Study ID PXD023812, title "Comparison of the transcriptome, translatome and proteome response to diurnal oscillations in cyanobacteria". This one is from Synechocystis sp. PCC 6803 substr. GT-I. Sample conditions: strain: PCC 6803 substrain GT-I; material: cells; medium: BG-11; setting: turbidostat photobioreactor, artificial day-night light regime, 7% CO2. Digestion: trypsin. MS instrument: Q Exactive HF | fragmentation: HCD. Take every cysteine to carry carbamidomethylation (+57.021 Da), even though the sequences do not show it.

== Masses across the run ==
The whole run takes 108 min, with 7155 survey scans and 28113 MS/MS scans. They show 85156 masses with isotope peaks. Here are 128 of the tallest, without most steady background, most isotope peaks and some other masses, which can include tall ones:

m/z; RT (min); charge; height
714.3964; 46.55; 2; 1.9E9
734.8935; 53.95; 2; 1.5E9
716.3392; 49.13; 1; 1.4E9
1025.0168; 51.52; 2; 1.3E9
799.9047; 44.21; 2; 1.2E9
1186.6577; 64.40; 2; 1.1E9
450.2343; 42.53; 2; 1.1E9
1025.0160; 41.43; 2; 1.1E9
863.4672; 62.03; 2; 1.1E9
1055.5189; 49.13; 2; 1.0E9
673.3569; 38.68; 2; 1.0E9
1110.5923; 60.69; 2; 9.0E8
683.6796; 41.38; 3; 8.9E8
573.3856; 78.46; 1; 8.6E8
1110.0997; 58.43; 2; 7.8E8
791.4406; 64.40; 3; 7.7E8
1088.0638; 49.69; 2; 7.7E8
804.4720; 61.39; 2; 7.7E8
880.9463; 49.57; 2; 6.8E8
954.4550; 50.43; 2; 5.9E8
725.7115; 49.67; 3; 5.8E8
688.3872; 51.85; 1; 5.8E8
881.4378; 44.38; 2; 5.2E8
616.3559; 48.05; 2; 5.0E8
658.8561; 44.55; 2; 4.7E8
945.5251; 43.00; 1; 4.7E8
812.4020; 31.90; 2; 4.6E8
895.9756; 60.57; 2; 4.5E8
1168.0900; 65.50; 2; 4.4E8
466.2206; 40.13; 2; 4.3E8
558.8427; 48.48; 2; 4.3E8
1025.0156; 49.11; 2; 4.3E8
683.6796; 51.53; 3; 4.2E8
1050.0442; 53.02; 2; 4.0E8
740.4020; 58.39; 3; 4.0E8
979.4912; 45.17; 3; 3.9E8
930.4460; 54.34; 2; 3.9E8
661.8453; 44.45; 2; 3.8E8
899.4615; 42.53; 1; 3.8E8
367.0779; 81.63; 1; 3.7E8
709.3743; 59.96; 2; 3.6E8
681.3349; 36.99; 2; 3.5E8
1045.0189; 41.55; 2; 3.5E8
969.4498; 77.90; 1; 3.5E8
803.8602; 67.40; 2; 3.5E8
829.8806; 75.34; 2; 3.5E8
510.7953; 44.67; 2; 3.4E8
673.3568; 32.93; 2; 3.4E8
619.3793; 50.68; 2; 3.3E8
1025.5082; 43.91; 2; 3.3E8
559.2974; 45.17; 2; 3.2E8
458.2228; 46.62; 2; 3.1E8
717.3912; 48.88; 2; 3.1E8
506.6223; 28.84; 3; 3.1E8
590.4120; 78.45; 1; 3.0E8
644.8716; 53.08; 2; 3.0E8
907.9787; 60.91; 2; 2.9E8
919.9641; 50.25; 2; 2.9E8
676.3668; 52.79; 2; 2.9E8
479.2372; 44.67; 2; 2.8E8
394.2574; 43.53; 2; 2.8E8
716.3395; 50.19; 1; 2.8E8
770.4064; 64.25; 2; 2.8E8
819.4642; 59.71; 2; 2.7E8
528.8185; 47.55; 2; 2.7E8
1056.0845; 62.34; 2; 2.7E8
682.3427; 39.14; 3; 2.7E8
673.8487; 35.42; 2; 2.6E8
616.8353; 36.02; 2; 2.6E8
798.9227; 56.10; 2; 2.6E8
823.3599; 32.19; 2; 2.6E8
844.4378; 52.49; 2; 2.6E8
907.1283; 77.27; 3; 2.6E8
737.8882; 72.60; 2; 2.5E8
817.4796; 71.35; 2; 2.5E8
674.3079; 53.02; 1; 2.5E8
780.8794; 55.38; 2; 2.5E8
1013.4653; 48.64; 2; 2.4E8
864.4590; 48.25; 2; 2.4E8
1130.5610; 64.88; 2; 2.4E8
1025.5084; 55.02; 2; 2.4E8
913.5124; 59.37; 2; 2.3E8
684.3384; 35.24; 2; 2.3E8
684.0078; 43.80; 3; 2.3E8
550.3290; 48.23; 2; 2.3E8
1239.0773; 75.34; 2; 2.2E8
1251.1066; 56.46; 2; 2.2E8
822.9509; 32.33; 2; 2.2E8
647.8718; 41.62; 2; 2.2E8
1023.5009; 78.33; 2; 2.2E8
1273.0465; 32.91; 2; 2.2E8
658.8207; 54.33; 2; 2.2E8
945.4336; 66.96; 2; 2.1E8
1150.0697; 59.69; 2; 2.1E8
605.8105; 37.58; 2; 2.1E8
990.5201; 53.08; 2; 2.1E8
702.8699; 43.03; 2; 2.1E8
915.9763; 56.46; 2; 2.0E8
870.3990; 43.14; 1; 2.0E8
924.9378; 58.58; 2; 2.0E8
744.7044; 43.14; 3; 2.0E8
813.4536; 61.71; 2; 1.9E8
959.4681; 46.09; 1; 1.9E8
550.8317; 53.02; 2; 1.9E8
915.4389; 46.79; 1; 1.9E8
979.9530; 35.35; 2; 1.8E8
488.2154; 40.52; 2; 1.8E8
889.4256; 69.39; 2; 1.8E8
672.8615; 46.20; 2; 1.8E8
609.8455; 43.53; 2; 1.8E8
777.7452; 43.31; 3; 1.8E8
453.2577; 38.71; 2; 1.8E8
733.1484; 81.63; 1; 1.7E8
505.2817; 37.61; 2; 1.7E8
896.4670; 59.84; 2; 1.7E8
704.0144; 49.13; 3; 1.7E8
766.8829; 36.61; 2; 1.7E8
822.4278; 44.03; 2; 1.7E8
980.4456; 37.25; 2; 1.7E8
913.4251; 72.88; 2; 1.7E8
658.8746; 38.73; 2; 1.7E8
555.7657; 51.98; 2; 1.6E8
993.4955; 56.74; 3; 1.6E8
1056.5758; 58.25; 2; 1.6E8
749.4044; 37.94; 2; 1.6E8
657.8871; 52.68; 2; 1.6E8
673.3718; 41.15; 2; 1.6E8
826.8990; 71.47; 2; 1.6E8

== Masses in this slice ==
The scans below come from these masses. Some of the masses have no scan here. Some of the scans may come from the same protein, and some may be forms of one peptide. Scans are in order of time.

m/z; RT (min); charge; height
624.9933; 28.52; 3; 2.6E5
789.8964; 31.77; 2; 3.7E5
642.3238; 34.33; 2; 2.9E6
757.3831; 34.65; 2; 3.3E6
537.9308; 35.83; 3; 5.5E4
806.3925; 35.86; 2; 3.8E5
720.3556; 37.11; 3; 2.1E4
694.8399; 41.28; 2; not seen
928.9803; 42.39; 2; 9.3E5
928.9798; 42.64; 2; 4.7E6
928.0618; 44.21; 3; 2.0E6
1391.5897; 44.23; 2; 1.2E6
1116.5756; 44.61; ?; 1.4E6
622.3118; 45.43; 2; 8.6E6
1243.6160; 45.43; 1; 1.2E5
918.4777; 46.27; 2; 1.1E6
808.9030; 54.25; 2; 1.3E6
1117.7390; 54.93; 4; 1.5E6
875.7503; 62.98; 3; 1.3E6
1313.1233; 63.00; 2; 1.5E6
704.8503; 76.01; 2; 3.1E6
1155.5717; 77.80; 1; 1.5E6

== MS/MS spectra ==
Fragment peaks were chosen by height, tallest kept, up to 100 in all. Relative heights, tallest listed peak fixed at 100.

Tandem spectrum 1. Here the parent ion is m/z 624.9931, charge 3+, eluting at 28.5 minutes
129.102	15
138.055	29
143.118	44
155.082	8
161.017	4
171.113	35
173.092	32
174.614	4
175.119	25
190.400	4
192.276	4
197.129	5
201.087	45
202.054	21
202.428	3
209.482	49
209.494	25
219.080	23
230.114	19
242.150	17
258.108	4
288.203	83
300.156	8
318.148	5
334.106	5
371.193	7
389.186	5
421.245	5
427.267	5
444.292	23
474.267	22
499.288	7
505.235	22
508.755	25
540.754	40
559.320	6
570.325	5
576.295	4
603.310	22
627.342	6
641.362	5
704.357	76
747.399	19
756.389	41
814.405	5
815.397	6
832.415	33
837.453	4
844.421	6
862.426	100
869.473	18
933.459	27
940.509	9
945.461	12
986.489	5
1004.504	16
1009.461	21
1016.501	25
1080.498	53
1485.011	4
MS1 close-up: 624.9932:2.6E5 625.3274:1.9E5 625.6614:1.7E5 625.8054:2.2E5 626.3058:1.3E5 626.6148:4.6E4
Peak identities: 175.12 is y1 +R, 288.20 is y2 +L, 474.27 is y4 +AD, 603.31 is y5 +E, 704.36 is y6 +T, 832.42 is y7 +Q, 933.46 is y8 +T, 1004.50 is y9 +A, 201.09 is b2 +AE, 300.16 is b3 +V, 371.19 is b4 +A, 499.29 is b5 +K, 627.34 is b6 +Q, 756.39 is b7 +E, 869.47 is b8 +I, 940.51 is b9 +A, 814.41 is y7-H2O, 986.49 is y9-H2O, 173.09 is a2, 143.12 is int VA-CO, 171.11 is int VA, 230.11 is int TQ, 258.11 is int QE, 427.27 is int VAKQ
Top hit: AEVAKQEIATQTEADLR
P(correct): 0.99

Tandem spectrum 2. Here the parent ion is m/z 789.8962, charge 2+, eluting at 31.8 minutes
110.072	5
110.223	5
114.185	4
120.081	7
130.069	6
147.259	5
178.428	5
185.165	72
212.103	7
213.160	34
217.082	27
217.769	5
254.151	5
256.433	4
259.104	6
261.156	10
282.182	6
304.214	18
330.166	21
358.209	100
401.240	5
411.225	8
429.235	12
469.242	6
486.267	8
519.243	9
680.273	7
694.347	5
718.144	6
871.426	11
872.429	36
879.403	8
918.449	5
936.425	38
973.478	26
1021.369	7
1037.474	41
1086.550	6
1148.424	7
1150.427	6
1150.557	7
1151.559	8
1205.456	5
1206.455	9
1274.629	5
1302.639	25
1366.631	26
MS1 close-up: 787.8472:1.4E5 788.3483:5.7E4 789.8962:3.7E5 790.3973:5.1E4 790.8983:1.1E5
Peak identities: 261.16 is y2 +NK, 358.21 is y3 +P, 486.27 is y4 +Q, 879.40 is y7 +M(+15.99)M(+15.99)V, 936.43 is y8 +G, 1037.47 is y9 +T, 519.24 is y9^2, 1150.56 is y10 +L, 1366.63 is y12 +SE, 213.16 is b2 +LV, 429.24 is b4 +SE, 469.24 is y4-NH3, 872.43 is y8-CH4SO, 973.48 is y9-CH4SO, 1302.64 is y12-CH4SO, 282.18 is b3-H2O, 411.23 is b4-H2O, 185.17 is a2, 401.24 is a4, 212.10 is int PN, 217.08 is int SE, 330.17 is int SEL, 1151.56 is y10+i
Top hit: LVSELTGM(+15.99)M(+15.99)VQPNK
P(correct): 0.99

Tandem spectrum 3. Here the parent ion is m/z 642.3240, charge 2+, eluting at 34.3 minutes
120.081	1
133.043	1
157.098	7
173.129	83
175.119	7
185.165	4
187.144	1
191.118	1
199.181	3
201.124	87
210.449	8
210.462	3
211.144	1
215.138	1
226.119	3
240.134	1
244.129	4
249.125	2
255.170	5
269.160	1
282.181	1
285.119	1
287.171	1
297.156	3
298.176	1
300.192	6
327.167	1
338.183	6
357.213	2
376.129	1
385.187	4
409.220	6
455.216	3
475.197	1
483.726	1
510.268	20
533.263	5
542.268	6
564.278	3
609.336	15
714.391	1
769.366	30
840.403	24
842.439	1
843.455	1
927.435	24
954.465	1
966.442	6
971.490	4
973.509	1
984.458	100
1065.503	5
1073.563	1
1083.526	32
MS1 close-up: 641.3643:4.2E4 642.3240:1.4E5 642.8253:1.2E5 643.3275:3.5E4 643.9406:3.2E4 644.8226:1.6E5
Peak identities: 175.12 is y1 +R, 338.18 is y2 +Y, 409.22 is y3 +A, 510.27 is y4 +T, 609.34 is y5 +V, 769.37 is y6 +C, 385.19 is y6^2, 840.40 is y7 +A, 927.44 is y8 +S, 984.46 is y9 +G, 1083.53 is y10 +V, 542.27 is y10^2, 201.12 is b2 +SL, 300.19 is b3 +V, 357.21 is b4 +G, 455.22 is y8-H2O^2, 966.44 is y9-H2O, 483.73 is y9-H2O^2, 533.26 is y10-H2O^2, 282.18 is b3-H2O, 173.13 is a2, 157.10 is int VG, 226.12 is int VGS-H2O, 244.13 is int VGS, 376.13 is int GSAC, 133.04 is imm C(cam)
Top hit: SLVGSACVTAYR
P(correct): 0.99

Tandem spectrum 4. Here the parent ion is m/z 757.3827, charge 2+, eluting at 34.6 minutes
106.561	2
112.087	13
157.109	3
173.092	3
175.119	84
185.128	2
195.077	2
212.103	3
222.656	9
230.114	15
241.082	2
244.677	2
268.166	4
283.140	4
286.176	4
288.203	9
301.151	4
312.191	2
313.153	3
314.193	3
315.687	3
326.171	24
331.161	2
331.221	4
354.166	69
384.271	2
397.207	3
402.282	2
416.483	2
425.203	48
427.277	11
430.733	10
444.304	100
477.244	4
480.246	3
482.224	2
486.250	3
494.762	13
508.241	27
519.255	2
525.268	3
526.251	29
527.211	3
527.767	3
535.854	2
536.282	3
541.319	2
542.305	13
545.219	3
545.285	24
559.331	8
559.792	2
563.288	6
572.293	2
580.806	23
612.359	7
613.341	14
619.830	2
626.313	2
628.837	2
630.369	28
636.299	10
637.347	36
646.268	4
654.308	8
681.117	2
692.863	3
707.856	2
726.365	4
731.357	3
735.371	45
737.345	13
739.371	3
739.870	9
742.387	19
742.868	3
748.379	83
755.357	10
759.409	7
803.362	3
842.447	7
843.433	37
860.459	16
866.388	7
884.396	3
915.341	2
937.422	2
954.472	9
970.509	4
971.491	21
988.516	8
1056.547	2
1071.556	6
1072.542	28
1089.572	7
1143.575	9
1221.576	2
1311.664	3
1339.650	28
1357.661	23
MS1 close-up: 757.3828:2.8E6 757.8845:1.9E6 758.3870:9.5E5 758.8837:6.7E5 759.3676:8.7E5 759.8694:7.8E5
Peak identities: 175.12 is y1 +R, 331.22 is y2 +R, 444.30 is y3 +L, 559.33 is y4 +D, 630.37 is y5 +A, 759.41 is y6 +E, 860.46 is y7 +T, 430.73 is y7^2, 988.52 is y8 +Q, 494.76 is y8^2, 1089.57 is y9 +T, 545.29 is y9^2, 580.81 is y10^2 +A, 637.35 is y11^2 +I, 241.08 is b2 +(-17.03)-QE, 354.17 is b3 +I, 425.20 is b4 +A, 526.25 is b5 +T, 654.31 is b6 +Q, 755.36 is b7 +T, 884.40 is b8 +E, 1339.65 is b12, 157.11 is y1-H2O, 314.19 is y2-NH3, 427.28 is y3-NH3, 541.32 is y4-H2O, 542.31 is y4-NH3, 612.36 is y5-H2O, 613.34 is y5-NH3, 742.39 is y6-NH3, 842.45 is y7-H2O, 843.43 is y7-NH3, 970.51 is y8-H2O, 971.49 is y8-NH3, 486.25 is y8-NH3^2, 1071.56 is y9-H2O, 1072.54 is y9-NH3, 536.28 is y9-H2O^2, 1143.58 is y10-NH3, 572.29 is y10-NH3^2, 628.84 is y11-NH3^2, 692.86 is y12-H2O^2, 508.24 is b5-H2O, 636.30 is b6-H2O, 737.35 is b7-H2O, 866.39 is b8-H2O, 937.42 is b9-H2O, 326.17 is a3, 397.21 is a4, 626.31 is a6, 748.38 is p-H2O^2, 173.09 is int AT, 185.13 is int IA, 212.10 is int TQ-H2O, 230.11 is int TQ, 268.17 is int IAT-H2O, 283.14 is int ATQ-H2O, 286.18 is int IAT, 301.15 is int ATQ, 313.15 is int TQT-H2O, 331.16 is int TQT, 112.09 is imm R-NH3
Top hit: (-17.03)-QEIATQTEADLRR
P(correct): 0.99

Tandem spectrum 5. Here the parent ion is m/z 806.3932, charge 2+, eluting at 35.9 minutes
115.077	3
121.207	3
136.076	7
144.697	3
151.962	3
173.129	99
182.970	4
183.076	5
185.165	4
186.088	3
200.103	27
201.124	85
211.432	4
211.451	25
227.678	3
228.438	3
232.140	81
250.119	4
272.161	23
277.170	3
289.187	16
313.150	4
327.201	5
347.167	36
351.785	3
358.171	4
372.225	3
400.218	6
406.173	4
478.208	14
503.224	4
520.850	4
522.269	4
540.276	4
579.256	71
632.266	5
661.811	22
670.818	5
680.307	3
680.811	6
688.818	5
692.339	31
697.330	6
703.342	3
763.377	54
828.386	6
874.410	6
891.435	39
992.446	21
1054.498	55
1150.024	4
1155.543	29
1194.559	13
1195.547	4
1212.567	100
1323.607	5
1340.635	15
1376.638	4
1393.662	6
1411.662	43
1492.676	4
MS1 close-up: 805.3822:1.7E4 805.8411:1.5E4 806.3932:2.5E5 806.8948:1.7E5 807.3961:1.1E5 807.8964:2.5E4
Peak identities: 232.14 is y2 +GR, 347.17 is y3 +N(+0.98), 478.21 is y4 +M, 579.26 is y5 +T, 692.34 is y6 +I, 763.38 is y7 +A, 891.44 is y8 +Q, 1054.50 is y9 +Y, 1155.54 is y10 +T, 1212.57 is y11 +G, 1340.64 is y12 +Q, 670.82 is y12^2, 1411.66 is y13 +A, 201.12 is b2 +TV, 272.16 is b3 +A, 400.22 is b4 +Q, 874.41 is y8-NH3, 1194.56 is y11-H2O, 1195.55 is y11-NH3, 1323.61 is y12-NH3, 661.81 is y12-H2O^2, 1393.66 is y13-H2O, 697.33 is y13-H2O^2, 540.28 is b6-H2O, 703.34 is b7-H2O, 173.13 is a2, 372.23 is a4, 186.09 is int QG, 200.10 is int AQ, 358.17 is int AQGT, 136.08 is imm Y
Top hit: TVAQGTYQAITMN(+0.98)GR
P(correct): 0.99

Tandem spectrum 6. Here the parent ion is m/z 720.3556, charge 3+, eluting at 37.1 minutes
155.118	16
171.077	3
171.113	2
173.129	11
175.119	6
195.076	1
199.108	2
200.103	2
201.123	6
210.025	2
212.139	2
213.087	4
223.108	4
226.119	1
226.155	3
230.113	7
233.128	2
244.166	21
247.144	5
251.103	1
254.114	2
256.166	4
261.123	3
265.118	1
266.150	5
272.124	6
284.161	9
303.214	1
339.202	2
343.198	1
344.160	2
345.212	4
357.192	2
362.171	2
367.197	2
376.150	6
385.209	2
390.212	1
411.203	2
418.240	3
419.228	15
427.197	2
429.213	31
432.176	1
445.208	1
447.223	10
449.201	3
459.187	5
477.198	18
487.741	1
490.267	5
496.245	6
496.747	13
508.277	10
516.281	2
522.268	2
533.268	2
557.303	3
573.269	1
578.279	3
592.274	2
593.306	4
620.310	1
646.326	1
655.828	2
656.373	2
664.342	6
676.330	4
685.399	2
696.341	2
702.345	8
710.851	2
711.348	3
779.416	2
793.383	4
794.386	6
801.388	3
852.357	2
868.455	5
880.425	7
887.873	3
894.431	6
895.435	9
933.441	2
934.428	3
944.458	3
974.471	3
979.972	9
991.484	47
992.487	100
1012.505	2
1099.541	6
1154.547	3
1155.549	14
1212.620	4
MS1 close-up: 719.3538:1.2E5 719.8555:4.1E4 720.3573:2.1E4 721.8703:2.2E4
Against scan 5, the neutral mass is about 547.27 Da heavier. Recurring here: scan 5's b2. Moved by the same mass, divided by the ion's charge: that scan's y2 to 779.42 (y6 here), y12^2 to 944.46 (y16^2 here).
Peak identities: 175.12 is y1 +R, 779.42 is y6, 390.21 is y6^2, 620.31 is y10^2, 655.83 is y11^2 +A, 801.39 is y13^2 +YQ, 880.43 is y15^2 +GT, 944.46 is y16^2 +Q, 979.97 is y17^2 +A, 201.12 is b2 +TV, 710.85 is y12-H2O^2, 711.35 is y12-NH3^2, 173.13 is a2, 244.17 is a3
Top hit: TVAQGTYQAITMN(+0.98)GREVYR
P(correct): 0.90

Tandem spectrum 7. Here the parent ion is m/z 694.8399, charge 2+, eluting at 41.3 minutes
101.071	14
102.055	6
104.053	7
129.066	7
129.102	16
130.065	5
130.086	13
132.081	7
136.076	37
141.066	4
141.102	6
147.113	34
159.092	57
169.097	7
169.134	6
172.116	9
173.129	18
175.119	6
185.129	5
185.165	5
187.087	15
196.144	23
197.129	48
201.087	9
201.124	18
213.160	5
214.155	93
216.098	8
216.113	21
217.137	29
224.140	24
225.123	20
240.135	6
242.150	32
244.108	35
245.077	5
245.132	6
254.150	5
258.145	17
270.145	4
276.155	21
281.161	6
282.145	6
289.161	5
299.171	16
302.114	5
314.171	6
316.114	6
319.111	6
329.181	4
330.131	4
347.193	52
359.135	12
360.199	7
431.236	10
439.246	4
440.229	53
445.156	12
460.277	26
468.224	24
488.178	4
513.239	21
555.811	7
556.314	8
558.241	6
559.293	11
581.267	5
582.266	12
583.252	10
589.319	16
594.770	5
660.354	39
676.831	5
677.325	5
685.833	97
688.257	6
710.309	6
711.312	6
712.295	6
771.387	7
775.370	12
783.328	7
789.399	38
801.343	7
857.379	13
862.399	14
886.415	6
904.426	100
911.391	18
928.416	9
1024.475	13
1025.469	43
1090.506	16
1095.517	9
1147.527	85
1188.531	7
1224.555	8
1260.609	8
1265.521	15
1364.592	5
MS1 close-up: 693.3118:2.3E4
Peak identities: 147.11 is y1 +K, 276.16 is y2 +E, 347.19 is y3 +A, 460.28 is y4 +I, 589.32 is y5 +E, 660.35 is y6 +A, 789.40 is y7 +E, 904.43 is y8 +D, 1090.51 is y9 +W, 1147.53 is y10 +G, 1260.61 is y11 +L, 242.15 is b2 +QL, 299.17 is b3 +G, 129.10 is y1-H2O, 130.09 is y1-NH3, 258.15 is y2-H2O, 329.18 is y3-H2O, 771.39 is y7-H2O, 886.42 is y8-H2O, 224.14 is b2-H2O, 225.12 is b2-NH3, 281.16 is b3-H2O, 282.15 is b3-NH3, 468.22 is b4-NH3, 582.27 is b5-H2O, 583.25 is b5-NH3, 711.31 is b6-H2O, 712.30 is b6-NH3, 783.33 is b7-NH3, 911.39 is b8-H2O, 1024.48 is b9-H2O, 1095.52 is b10-H2O, 1224.56 is b11-H2O, 101.07 is a1, 214.16 is a2, 685.83 is p-H2O^2, 185.13 is int IA, 201.09 is int EA, 216.11 is int GW-CO, 244.11 is int GW, 245.08 is int DE, 302.11 is int WD, 314.17 is int AEI, 316.11 is int DEA, 330.13 is int EAE, 359.14 is int GWD, 445.16 is int DEAE, 488.18 is int GWDE, 102.06 is imm E, 159.09 is imm W
Top hit: QLGWDEAEIAEK
P(correct): 0.99
Likely co-fragmented peptide: SIYPAFEENYR, charge 2, m/z 694.82; its peaks: 175.12 is y1, 201.12 is b2, 581.27 is y4, 710.31 is y5, 857.38 is y6, 928.42 is y7, 1025.47 is y8, 1188.53 is y9

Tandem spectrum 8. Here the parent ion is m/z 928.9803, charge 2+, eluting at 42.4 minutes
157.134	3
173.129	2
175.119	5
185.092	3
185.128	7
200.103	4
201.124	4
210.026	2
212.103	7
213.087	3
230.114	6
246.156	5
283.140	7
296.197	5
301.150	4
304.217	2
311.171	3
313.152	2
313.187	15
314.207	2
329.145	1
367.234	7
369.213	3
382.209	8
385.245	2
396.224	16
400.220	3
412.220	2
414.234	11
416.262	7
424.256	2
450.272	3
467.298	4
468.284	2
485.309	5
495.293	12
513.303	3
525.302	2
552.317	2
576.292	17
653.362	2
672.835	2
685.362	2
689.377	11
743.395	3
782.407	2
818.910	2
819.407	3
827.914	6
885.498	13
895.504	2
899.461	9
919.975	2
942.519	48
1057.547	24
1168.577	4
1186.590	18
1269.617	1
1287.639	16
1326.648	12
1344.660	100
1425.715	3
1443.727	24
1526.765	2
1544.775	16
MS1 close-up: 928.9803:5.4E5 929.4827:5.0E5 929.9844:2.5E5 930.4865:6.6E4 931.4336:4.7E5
Peak identities: 175.12 is y1 +R, 246.16 is y2 +A, 416.26 is y4 +GL, 576.29 is y5 +C, 689.38 is y6 +I, 885.50 is y8 +PV, 942.52 is y9 +G, 1057.55 is y10 +N(+0.98), 1186.59 is y11 +E, 1287.64 is y12 +T, 1344.66 is y13 +G, 672.84 is y13^2, 1443.73 is y14 +V, 1544.78 is y15 +T, 185.13 is b2 +IA, 313.19 is b3 +Q, 414.23 is b4 +T, 513.30 is b5 +V, 1168.58 is b12, 1269.62 is y12-H2O, 1326.65 is y13-H2O, 1425.72 is y14-H2O, 1526.77 is y15-H2O, 827.91 is y16-H2O^2, 396.22 is b4-H2O, 495.29 is b5-H2O, 552.32 is b6-H2O, 653.36 is b7-H2O, 782.41 is b8-H2O, 157.13 is a2, 485.31 is a5, 919.98 is p-H2O^2, 173.13 is int TV-CO, 200.10 is int AQ, 201.12 is int TV, 212.10 is int QT-H2O, 230.11 is int QT, 283.14 is int AQT-H2O, 301.15 is int AQT, 367.23 is int GPVI, 400.22 is int AQTV
Top hit: IAQTVGTEN(+0.98)GPVICGLAR
P(correct): 0.99

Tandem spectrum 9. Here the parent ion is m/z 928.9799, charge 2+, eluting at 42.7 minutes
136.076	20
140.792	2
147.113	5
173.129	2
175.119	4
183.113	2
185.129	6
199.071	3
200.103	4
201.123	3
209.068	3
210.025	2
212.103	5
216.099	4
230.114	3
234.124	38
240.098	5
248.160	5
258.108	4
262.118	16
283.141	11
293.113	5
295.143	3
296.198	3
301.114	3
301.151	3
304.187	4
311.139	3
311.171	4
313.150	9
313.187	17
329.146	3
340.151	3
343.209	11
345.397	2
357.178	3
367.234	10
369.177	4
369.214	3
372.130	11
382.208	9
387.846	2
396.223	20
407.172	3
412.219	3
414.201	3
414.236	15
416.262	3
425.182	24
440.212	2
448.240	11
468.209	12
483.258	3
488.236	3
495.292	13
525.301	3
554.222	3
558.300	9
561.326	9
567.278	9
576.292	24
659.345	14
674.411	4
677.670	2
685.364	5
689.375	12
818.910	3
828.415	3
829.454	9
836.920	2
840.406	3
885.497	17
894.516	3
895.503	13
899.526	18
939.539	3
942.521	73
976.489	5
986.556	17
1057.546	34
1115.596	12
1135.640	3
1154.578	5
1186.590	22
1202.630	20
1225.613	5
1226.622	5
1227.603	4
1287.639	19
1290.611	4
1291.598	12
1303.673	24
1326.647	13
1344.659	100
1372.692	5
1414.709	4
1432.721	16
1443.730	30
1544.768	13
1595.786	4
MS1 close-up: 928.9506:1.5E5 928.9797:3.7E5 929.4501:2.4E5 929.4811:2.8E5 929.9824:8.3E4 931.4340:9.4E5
Same precursor as scan 8 and at about the same time. The peaks in common include scan 8's y8, y9, y10, y11, y12, y13, y14 and y15.
Peak identities: 175.12 is y1 +R, 416.26 is y4 +GLA, 576.29 is y5 +C, 689.38 is y6 +I, 885.50 is y8 +PV, 942.52 is y9 +G, 1057.55 is y10 +N(+0.98), 1186.59 is y11 +E, 1287.64 is y12 +T, 1344.66 is y13 +G, 1443.73 is y14 +V, 1544.77 is y15 +T, 836.92 is y16^2 +Q, 185.13 is b2 +IA, 313.19 is b3 +Q, 414.24 is b4 +T, 1326.65 is y13-H2O, 828.42 is y16-NH3^2, 396.22 is b4-H2O, 495.29 is b5-H2O, 173.13 is int TV-CO, 183.11 is int TV-H2O, 200.10 is int AQ, 201.12 is int TV, 212.10 is int QT-H2O, 230.11 is int QT, 283.14 is int AQT-H2O, 301.15 is int AQT, 367.23 is int GPVI, 369.18 is int N(+0.98)GPV
Top hit: IAQTVGTEN(+0.98)GPVICGLAR
P(correct): 0.99

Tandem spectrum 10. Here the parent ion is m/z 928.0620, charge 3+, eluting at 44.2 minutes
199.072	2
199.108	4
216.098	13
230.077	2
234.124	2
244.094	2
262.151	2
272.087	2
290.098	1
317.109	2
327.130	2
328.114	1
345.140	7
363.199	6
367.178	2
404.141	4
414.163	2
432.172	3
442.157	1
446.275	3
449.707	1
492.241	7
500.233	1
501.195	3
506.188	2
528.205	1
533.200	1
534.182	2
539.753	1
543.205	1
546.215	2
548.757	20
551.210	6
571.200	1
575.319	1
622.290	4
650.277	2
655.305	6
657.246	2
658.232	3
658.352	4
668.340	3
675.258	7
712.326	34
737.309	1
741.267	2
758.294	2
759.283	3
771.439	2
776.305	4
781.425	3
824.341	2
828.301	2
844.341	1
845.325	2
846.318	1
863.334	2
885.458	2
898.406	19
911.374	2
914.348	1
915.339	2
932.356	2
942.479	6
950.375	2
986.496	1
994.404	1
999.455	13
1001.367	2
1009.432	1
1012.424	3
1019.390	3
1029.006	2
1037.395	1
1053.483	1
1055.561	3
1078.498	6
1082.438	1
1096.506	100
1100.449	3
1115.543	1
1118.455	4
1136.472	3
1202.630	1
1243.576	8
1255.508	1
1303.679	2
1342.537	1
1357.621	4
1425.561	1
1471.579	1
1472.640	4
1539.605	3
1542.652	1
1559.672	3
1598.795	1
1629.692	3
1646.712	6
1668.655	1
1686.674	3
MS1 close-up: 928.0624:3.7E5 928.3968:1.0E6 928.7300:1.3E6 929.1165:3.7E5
Peak identities: 262.15 is y2 +SR, 363.20 is y3 +T, 492.24 is y4 +E, 655.31 is y5 +Y, 712.33 is y6 +G, 898.41 is y7 +W, 449.71 is y7^2, 999.46 is y8 +T, 500.23 is y8^2, 1096.51 is y9 +P, 548.76 is y9^2, 1243.58 is y10 +F, 622.29 is y10^2, 1357.62 is y11 +N, 1472.64 is y12 +D, 1559.67 is y13 +S, 1646.71 is y14 +S, 216.10 is b2 +SQ, 345.14 is b3 +E, 432.17 is b4 +S, 546.22 is b5 +N, 675.26 is b6 +E, 776.31 is b7 +T, 863.33 is b8 +S, 950.38 is b9 +S, 1037.40 is b10 +S, 1136.47 is b11 +V, 1425.56 is b14 +SSD, 1539.61 is b15 +N, 1686.67 is b16 +F, 1078.50 is y9-H2O, 539.75 is y9-H2O^2, 1542.65 is y13-NH3, 1629.69 is y14-NH3, 199.07 is b2-NH3, 327.13 is b3-H2O, 328.11 is b3-NH3, 414.16 is b4-H2O, 528.21 is b5-H2O, 657.25 is b6-H2O, 658.23 is b6-NH3, 758.29 is b7-H2O, 759.28 is b7-NH3, 845.33 is b8-H2O, 846.32 is b8-NH3, 932.36 is b9-H2O, 1019.39 is b10-H2O, 1118.46 is b11-H2O, 1668.66 is b16-H2O, 199.11 is int PT, 230.08 is int DN, 244.09 is int NE, 272.09 is int SSD-H2O, 290.10 is int SSD, 317.11 is int SDN, 404.14 is int SSDN
Top hit: SQESNETSSSVSSDNFPTWGYETSR
P(correct): 0.99

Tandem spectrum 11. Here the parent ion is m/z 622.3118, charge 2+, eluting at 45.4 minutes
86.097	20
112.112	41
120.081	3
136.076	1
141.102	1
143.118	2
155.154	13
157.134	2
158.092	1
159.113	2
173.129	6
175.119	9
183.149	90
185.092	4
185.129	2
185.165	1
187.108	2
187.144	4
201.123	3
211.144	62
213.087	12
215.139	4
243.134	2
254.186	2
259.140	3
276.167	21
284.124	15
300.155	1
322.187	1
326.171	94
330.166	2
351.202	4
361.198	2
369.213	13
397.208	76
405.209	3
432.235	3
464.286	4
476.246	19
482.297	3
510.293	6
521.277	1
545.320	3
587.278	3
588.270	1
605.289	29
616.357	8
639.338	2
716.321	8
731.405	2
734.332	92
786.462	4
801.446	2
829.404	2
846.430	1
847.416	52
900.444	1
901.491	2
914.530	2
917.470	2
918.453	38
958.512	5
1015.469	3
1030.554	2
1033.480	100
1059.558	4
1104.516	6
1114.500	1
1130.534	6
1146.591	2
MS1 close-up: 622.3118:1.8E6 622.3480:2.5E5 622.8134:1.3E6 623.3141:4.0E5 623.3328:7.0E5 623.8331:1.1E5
Peak identities: 175.12 is y1 +R, 276.17 is y2 +T, 405.21 is y3 +E, 476.25 is y4 +A, 605.29 is y5 +E, 734.33 is y6 +E, 847.42 is y7 +I, 918.45 is y8 +A, 1033.48 is y9 +D, 1104.52 is y10 +A, 211.14 is b2 +(+26.02)-IA, 326.17 is b3 +D, 397.21 is b4 +A, 510.29 is b5 +I, 639.34 is b6 +E, 158.09 is y1-NH3, 259.14 is y2-NH3, 587.28 is y5-H2O, 716.32 is y6-H2O, 829.40 is y7-H2O, 900.44 is y8-H2O, 1015.47 is y9-H2O, 112.11 is a1, 183.15 is a2, 369.21 is a4, 482.30 is a5, 157.13 is int AI-CO, 185.13 is int AI, 215.14 is int IE-CO, 243.13 is int IE, 300.16 is int DAI, 86.10 is imm L/I
Top hit: (+26.02)-IADAIEEAETR
P(correct): 0.85

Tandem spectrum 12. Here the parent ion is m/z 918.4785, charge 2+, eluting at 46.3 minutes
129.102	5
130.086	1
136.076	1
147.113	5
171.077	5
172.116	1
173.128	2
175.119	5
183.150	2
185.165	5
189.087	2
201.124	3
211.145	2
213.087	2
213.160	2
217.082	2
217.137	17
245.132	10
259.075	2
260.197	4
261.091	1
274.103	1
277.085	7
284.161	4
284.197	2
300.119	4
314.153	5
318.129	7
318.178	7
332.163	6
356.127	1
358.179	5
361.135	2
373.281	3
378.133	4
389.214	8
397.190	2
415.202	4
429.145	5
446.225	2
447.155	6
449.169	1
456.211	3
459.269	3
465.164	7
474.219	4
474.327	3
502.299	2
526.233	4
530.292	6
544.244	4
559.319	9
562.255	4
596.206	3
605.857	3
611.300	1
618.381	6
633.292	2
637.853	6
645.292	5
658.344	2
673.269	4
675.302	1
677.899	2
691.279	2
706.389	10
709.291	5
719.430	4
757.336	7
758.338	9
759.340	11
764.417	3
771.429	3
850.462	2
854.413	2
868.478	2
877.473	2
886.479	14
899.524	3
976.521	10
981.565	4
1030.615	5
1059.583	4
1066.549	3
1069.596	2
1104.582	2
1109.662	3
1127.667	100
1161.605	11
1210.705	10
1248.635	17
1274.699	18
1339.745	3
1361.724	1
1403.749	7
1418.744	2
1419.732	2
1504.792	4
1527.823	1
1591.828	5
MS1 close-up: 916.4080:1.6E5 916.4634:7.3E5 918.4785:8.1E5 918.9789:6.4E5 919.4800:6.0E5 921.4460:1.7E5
Peak identities: 147.11 is y1 +K, 260.20 is y2 +L, 373.28 is y3 +L, 474.33 is y4 +T, 618.38 is y6 +GS, 719.43 is y7 +T, 459.27 is y9^2 +PT, 1030.62 is y10 +L, 1127.67 is y11 +P, 1274.70 is y12 +M(+15.99), 637.85 is y12^2, 1403.75 is y13 +E, 1504.79 is y14 +T, 1591.83 is y15 +S, 245.13 is b2 +ML, 332.16 is b3 +S, 562.26 is b5 +TE, 709.29 is b6 +M(+15.99), 129.10 is y1-H2O, 130.09 is y1-NH3, 899.52 is y9-H2O, 1109.66 is y11-H2O, 1210.71 is y12-CH4SO, 605.86 is y12-CH4SO^2, 1339.75 is y13-CH4SO, 1527.82 is y15-CH4SO, 314.15 is b3-H2O, 415.20 is b4-H2O, 544.24 is b5-H2O, 645.29 is b6-CH4SO, 691.28 is b6-H2O, 217.14 is a2, 886.48 is p-CH4SO^2, 171.08 is int ST-H2O, 173.13 is int LS-CO, 183.15 is int PL-CO, 189.09 is int ST, 201.12 is int LS, 211.15 is int PL, 259.08 is int EM(+15.99)-H2O, 277.09 is int EM(+15.99), 300.12 is int STE-H2O, 318.13 is int STE, 358.18 is int M(+15.99)PL, 378.13 is int TEM(+15.99), 465.16 is int STEM(+15.99)
Top hit: MLSTEM(+15.99)PLPTTGSTLLK
P(correct): 0.99

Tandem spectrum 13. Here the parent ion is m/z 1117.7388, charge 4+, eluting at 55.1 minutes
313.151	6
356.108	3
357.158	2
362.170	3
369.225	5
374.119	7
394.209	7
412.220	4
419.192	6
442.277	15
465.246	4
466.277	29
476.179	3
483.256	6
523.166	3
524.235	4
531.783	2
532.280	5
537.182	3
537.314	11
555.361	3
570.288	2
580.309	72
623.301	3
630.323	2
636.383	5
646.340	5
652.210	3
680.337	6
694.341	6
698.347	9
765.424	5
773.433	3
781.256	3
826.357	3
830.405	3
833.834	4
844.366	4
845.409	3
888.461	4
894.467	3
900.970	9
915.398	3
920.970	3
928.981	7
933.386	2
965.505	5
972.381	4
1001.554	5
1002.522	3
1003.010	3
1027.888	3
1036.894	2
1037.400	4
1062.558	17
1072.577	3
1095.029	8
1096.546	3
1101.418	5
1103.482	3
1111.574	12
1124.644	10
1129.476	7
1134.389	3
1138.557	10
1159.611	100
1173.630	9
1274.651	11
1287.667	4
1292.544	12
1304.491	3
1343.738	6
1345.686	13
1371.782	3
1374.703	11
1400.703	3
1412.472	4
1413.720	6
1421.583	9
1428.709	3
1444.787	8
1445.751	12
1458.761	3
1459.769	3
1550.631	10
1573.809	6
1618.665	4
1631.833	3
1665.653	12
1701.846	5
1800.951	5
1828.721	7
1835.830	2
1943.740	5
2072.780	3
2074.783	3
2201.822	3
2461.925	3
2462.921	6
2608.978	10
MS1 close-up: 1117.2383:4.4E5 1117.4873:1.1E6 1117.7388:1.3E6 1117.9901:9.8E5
Peak identities: 369.23 is y3 +PPR, 466.28 is y4 +P, 537.31 is y5 +A, 636.38 is y6 +V, 765.42 is y7 +E, 894.47 is y8 +E, 965.51 is y9 +A, 483.26 is y9^2, 1062.56 is y10 +P, 531.78 is y10^2, 1159.61 is y11 +P, 580.31 is y11^2, 1287.67 is y12 +Q, 1374.70 is y13 +S, 1445.75 is y14 +A, 1631.83 is y16 +SV, 928.98 is y18^2 +PQ, 1002.52 is y19^2 +F, 362.17 is b3 +DFV, 419.19 is b4 +G, 532.28 is b5 +I, 1129.48 is b10, 1292.54 is b11 +Y, 1421.58 is b12 +E, 1550.63 is b13 +E, 1665.65 is b14 +D, 1828.72 is b15 +Y, 1943.74 is b16 +D, 972.38 is b16^2, 2072.78 is b17 +E, 1036.89 is b17^2, 2201.82 is b18 +E, 1101.42 is b18^2, 2461.93 is b20 +ME, 2608.98 is b21 +F, 1428.71 is y14-NH3, 1027.89 is b17-H2O^2, 313.15 is int PQS, 356.11 is int EED-H2O, 374.12 is int EED, 394.21 is int QPPA, 412.22 is int PQSV, 523.17 is int EDYD, 524.24 is int PPAEE, 537.18 is int DEYE, 570.29 is int PQSVAS, 623.30 is int PPAEEV, 1037.40 is b17^2+i, 2462.92 is b20+i
Top hit: DFVGISEHDEYEEDYDEEMEFPQSVASQPPAEEVAPPPR via the M+3 peak
P(correct): 0.99

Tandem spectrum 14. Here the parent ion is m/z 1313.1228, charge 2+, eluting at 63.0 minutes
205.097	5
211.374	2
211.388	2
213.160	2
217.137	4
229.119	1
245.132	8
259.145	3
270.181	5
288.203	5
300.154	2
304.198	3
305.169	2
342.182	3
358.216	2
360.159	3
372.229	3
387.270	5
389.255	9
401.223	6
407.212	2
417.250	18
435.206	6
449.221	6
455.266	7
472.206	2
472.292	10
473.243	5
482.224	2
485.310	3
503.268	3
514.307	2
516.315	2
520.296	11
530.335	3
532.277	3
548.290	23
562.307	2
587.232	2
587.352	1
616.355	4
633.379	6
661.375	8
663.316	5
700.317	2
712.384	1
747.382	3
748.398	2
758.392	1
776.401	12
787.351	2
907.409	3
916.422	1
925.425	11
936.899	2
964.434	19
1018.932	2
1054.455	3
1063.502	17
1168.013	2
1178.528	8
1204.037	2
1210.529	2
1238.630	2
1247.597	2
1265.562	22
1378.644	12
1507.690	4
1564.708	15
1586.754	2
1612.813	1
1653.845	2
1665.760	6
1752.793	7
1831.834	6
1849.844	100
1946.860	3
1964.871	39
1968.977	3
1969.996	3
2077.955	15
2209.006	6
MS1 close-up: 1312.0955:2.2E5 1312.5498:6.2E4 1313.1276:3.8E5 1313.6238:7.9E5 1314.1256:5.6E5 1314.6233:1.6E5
Peak identities: 288.20 is y2 +LR, 387.27 is y3 +V, 516.32 is y4 +E, 587.35 is y5 +A, 747.38 is y6 +C, 907.41 is y7 +C, 964.43 is y8 +G, 1063.50 is y9 +V, 1178.53 is y10 +D, 1265.56 is y11 +S, 1378.64 is y12 +I, 1507.69 is y13 +E, 1564.71 is y14 +G, 1665.76 is y15 +T, 1752.79 is y16 +S, 1849.84 is y17 +P, 925.43 is y17^2, 1964.87 is y18 +D, 2077.96 is y19 +I, 2209.01 is y20 +M, 205.10 is b2 +FG, 417.25 is b4 +VL, 548.29 is b5 +M, 661.38 is b6 +I, 776.40 is b7 +D, 1247.60 is b12, 1831.83 is y17-H2O, 916.42 is y17-H2O^2, 1946.86 is y18-H2O, 758.39 is b7-H2O, 389.26 is a4, 520.30 is a5, 633.38 is a6, 213.16 is int VL, 217.14 is int LM-CO, 229.12 is int ID, 245.13 is int LM, 270.18 is int GVL, 300.15 is int GEI, 358.22 is int LMI, 360.16 is int MID, 401.22 is int GVLM, 472.21 is int PSTGE, 473.24 is int LMID
Top hit: FGVLMIDPSTGEISDVGCCAEVLR
P(correct): 0.99

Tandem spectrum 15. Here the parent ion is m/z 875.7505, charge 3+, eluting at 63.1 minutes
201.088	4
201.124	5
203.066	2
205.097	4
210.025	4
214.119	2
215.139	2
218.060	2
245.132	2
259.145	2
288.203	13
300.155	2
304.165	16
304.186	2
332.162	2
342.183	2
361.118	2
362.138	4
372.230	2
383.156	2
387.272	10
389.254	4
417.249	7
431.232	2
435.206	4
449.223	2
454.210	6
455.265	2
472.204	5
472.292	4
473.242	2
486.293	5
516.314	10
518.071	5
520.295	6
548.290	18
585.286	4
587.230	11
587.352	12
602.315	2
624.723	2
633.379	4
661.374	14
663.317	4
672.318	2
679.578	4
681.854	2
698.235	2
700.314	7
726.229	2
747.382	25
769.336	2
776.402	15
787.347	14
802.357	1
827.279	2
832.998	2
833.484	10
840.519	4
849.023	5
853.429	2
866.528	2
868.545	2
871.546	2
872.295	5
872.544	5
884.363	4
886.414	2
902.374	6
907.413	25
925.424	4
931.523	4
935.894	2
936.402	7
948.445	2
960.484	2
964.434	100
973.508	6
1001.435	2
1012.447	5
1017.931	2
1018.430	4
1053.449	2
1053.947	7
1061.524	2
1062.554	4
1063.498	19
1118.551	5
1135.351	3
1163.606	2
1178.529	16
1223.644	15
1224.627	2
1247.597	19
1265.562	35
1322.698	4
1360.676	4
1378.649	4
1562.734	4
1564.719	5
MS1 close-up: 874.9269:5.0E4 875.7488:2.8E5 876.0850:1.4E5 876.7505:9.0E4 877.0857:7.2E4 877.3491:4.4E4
The same neutral mass as scan 14, in a different charge state and at about the same time. Shared peaks include that scan's y7, y8, y9, y10, y11, y12, y14 and y17^2.
Peak identities: 288.20 is y2 +LR, 387.27 is y3 +V, 516.31 is y4 +E, 587.35 is y5 +A, 747.38 is y6 +C, 907.41 is y7 +C, 454.21 is y7^2, 964.43 is y8 +G, 1063.50 is y9 +V, 1178.53 is y10 +D, 1265.56 is y11 +S, 1378.65 is y12 +I, 1564.72 is y14 +GE, 925.42 is y17^2 +PST, 205.10 is b2 +FG, 304.17 is b3 +V, 417.25 is b4 +L, 548.29 is b5 +M, 661.37 is b6 +I, 776.40 is b7 +D, 960.48 is b9 +PS, 1061.52 is b10 +T, 1118.55 is b11 +G, 1247.60 is b12 +E, 1360.68 is b13 +I, 1562.73 is b15 +SD, 389.25 is a4, 520.30 is a5, 633.38 is a6, 201.09 is int AE, 201.12 is int IS, 203.07 is int SD, 218.06 is int GC, 245.13 is int LM, 300.16 is int GEI, 361.12 is int CAE, 472.20 is int PSTGE, 473.24 is int LMID, 585.29 is int PSTGEI
Top hit: FGVLMIDPSTGEISDVGCCAEVLR
P(correct): 0.99

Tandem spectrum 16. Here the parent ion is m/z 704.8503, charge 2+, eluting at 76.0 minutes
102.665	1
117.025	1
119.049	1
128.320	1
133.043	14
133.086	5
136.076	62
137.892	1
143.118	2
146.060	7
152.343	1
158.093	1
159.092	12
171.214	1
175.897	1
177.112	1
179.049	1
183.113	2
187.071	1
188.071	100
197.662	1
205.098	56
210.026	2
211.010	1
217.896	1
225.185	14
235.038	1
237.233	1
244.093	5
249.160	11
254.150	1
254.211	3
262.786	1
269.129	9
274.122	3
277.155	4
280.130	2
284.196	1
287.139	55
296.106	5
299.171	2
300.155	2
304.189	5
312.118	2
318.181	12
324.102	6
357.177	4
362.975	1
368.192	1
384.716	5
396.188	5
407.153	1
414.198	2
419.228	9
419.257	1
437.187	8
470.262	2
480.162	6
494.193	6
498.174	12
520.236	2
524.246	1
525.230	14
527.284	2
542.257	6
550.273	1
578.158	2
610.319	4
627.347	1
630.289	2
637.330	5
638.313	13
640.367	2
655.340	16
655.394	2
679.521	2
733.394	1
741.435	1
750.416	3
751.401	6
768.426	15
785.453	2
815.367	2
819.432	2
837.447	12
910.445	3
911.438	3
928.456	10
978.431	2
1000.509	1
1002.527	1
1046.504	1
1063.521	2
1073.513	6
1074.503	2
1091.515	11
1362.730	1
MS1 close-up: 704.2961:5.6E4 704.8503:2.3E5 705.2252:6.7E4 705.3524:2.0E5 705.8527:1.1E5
Peak identities: 205.10 is y1 +W, 318.18 is y2 +I, 299.17 is b3 +QGI, 542.26 is b6 +GGE, 655.34 is b7 +I, 768.43 is b8 +L, 928.46 is b9 +C, 1091.52 is b10 +Y, 396.19 is b5-NH3, 524.25 is b6-H2O, 525.23 is b6-NH3, 637.33 is b7-H2O, 638.31 is b7-NH3, 750.42 is b8-H2O, 751.40 is b8-NH3, 910.45 is b9-H2O, 911.44 is b9-NH3, 1073.51 is b10-H2O, 1074.50 is b10-NH3, 158.09 is a2, 627.35 is a7, 1063.52 is a10, 187.07 is int GE, 244.09 is int GGE, 249.16 is int YI-CO, 274.12 is int LC, 277.16 is int YI, 296.11 is int CY-CO, 300.16 is int GEI, 324.10 is int CY, 357.18 is int IGGE, 437.19 is int LCY, 550.27 is int ILCY, 133.04 is imm C(cam), 136.08 is imm Y, 159.09 is imm W
Top hit: QGIGGEILCYIW
P(correct): 0.99

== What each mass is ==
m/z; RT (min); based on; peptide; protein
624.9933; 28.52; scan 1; AEVAKQEIATQTEADLR; atpF
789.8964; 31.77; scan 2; LVSELTGM(+15.99)M(+15.99)VQPNK; leuA
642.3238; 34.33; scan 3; SLVGSACVTAYR; lysA
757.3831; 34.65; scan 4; (-17.03)-QEIATQTEADLRR; atpF
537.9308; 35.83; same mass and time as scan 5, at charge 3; TVAQGTYQAITMN(+0.98)GR; fabH
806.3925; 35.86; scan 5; TVAQGTYQAITMN(+0.98)GR; fabH
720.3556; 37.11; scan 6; TVAQGTYQAITMN(+0.98)GREVYR; fabH
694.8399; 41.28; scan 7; QLGWDEAEIAEK; lysA
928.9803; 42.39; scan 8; IAQTVGTEN(+0.98)GPVICGLAR; leuA
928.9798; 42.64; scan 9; IAQTVGTEN(+0.98)GPVICGLAR; leuA
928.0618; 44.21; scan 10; SQESNETSSSVSSDNFPTWGYETSR; sepF
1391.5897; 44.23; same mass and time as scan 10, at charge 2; SQESNETSSSVSSDNFPTWGYETSR; sepF
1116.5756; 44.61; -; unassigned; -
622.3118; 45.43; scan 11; (+26.02)-IADAIEEAETR; atpF
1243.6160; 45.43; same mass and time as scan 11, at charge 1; (+26.02)-IADAIEEAETR; atpF
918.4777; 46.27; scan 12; MLSTEM(+15.99)PLPTTGSTLLK; lysA
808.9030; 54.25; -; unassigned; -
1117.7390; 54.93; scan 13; DFVGISEHDEYEEDYDEEMEFPQSVASQPPAEEVAPPPR via the M+3 peak; sepF
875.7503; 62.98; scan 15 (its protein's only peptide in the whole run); FGVLMIDPSTGEISDVGCCAEVLR; ATP-dependent proteinase BsgA (Q55701) (rests on one peptide)
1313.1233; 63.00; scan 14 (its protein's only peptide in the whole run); FGVLMIDPSTGEISDVGCCAEVLR; ATP-dependent proteinase BsgA (Q55701) (rests on one peptide)
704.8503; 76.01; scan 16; QGIGGEILCYIW; rpsH
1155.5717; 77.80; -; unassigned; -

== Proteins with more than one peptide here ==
- Scans 1, 4 and 11: 3 peptides of ATP synthase subunit b (atpF, P27181). These scans cover residues 60-70 and 103-120 of its 179 residues.
- Scans 2, 8 and 9: 2 peptides of 2-isopropylmalate synthase (leuA, P48576). These scans cover residues 64-81 and 289-302 of its 533 residues.
- Scans 3, 7 and 12: 3 peptides of Diaminopimelate decarboxylase (lysA, Q55484). These scans cover residues 1-17, 128-139 and 325-336 of its 469 residues.
- Scans 5 and 6: 2 peptides of Beta-ketoacyl-[acyl-carrier-protein] synthase III (fabH, P73951). These scans cover residues 209-227 of its 330 residues.
- Scans 10 and 13: 2 peptides of Cell division protein SepF (sepF, P73376). These scans cover residues 8-46 and 159-183 of its 186 residues.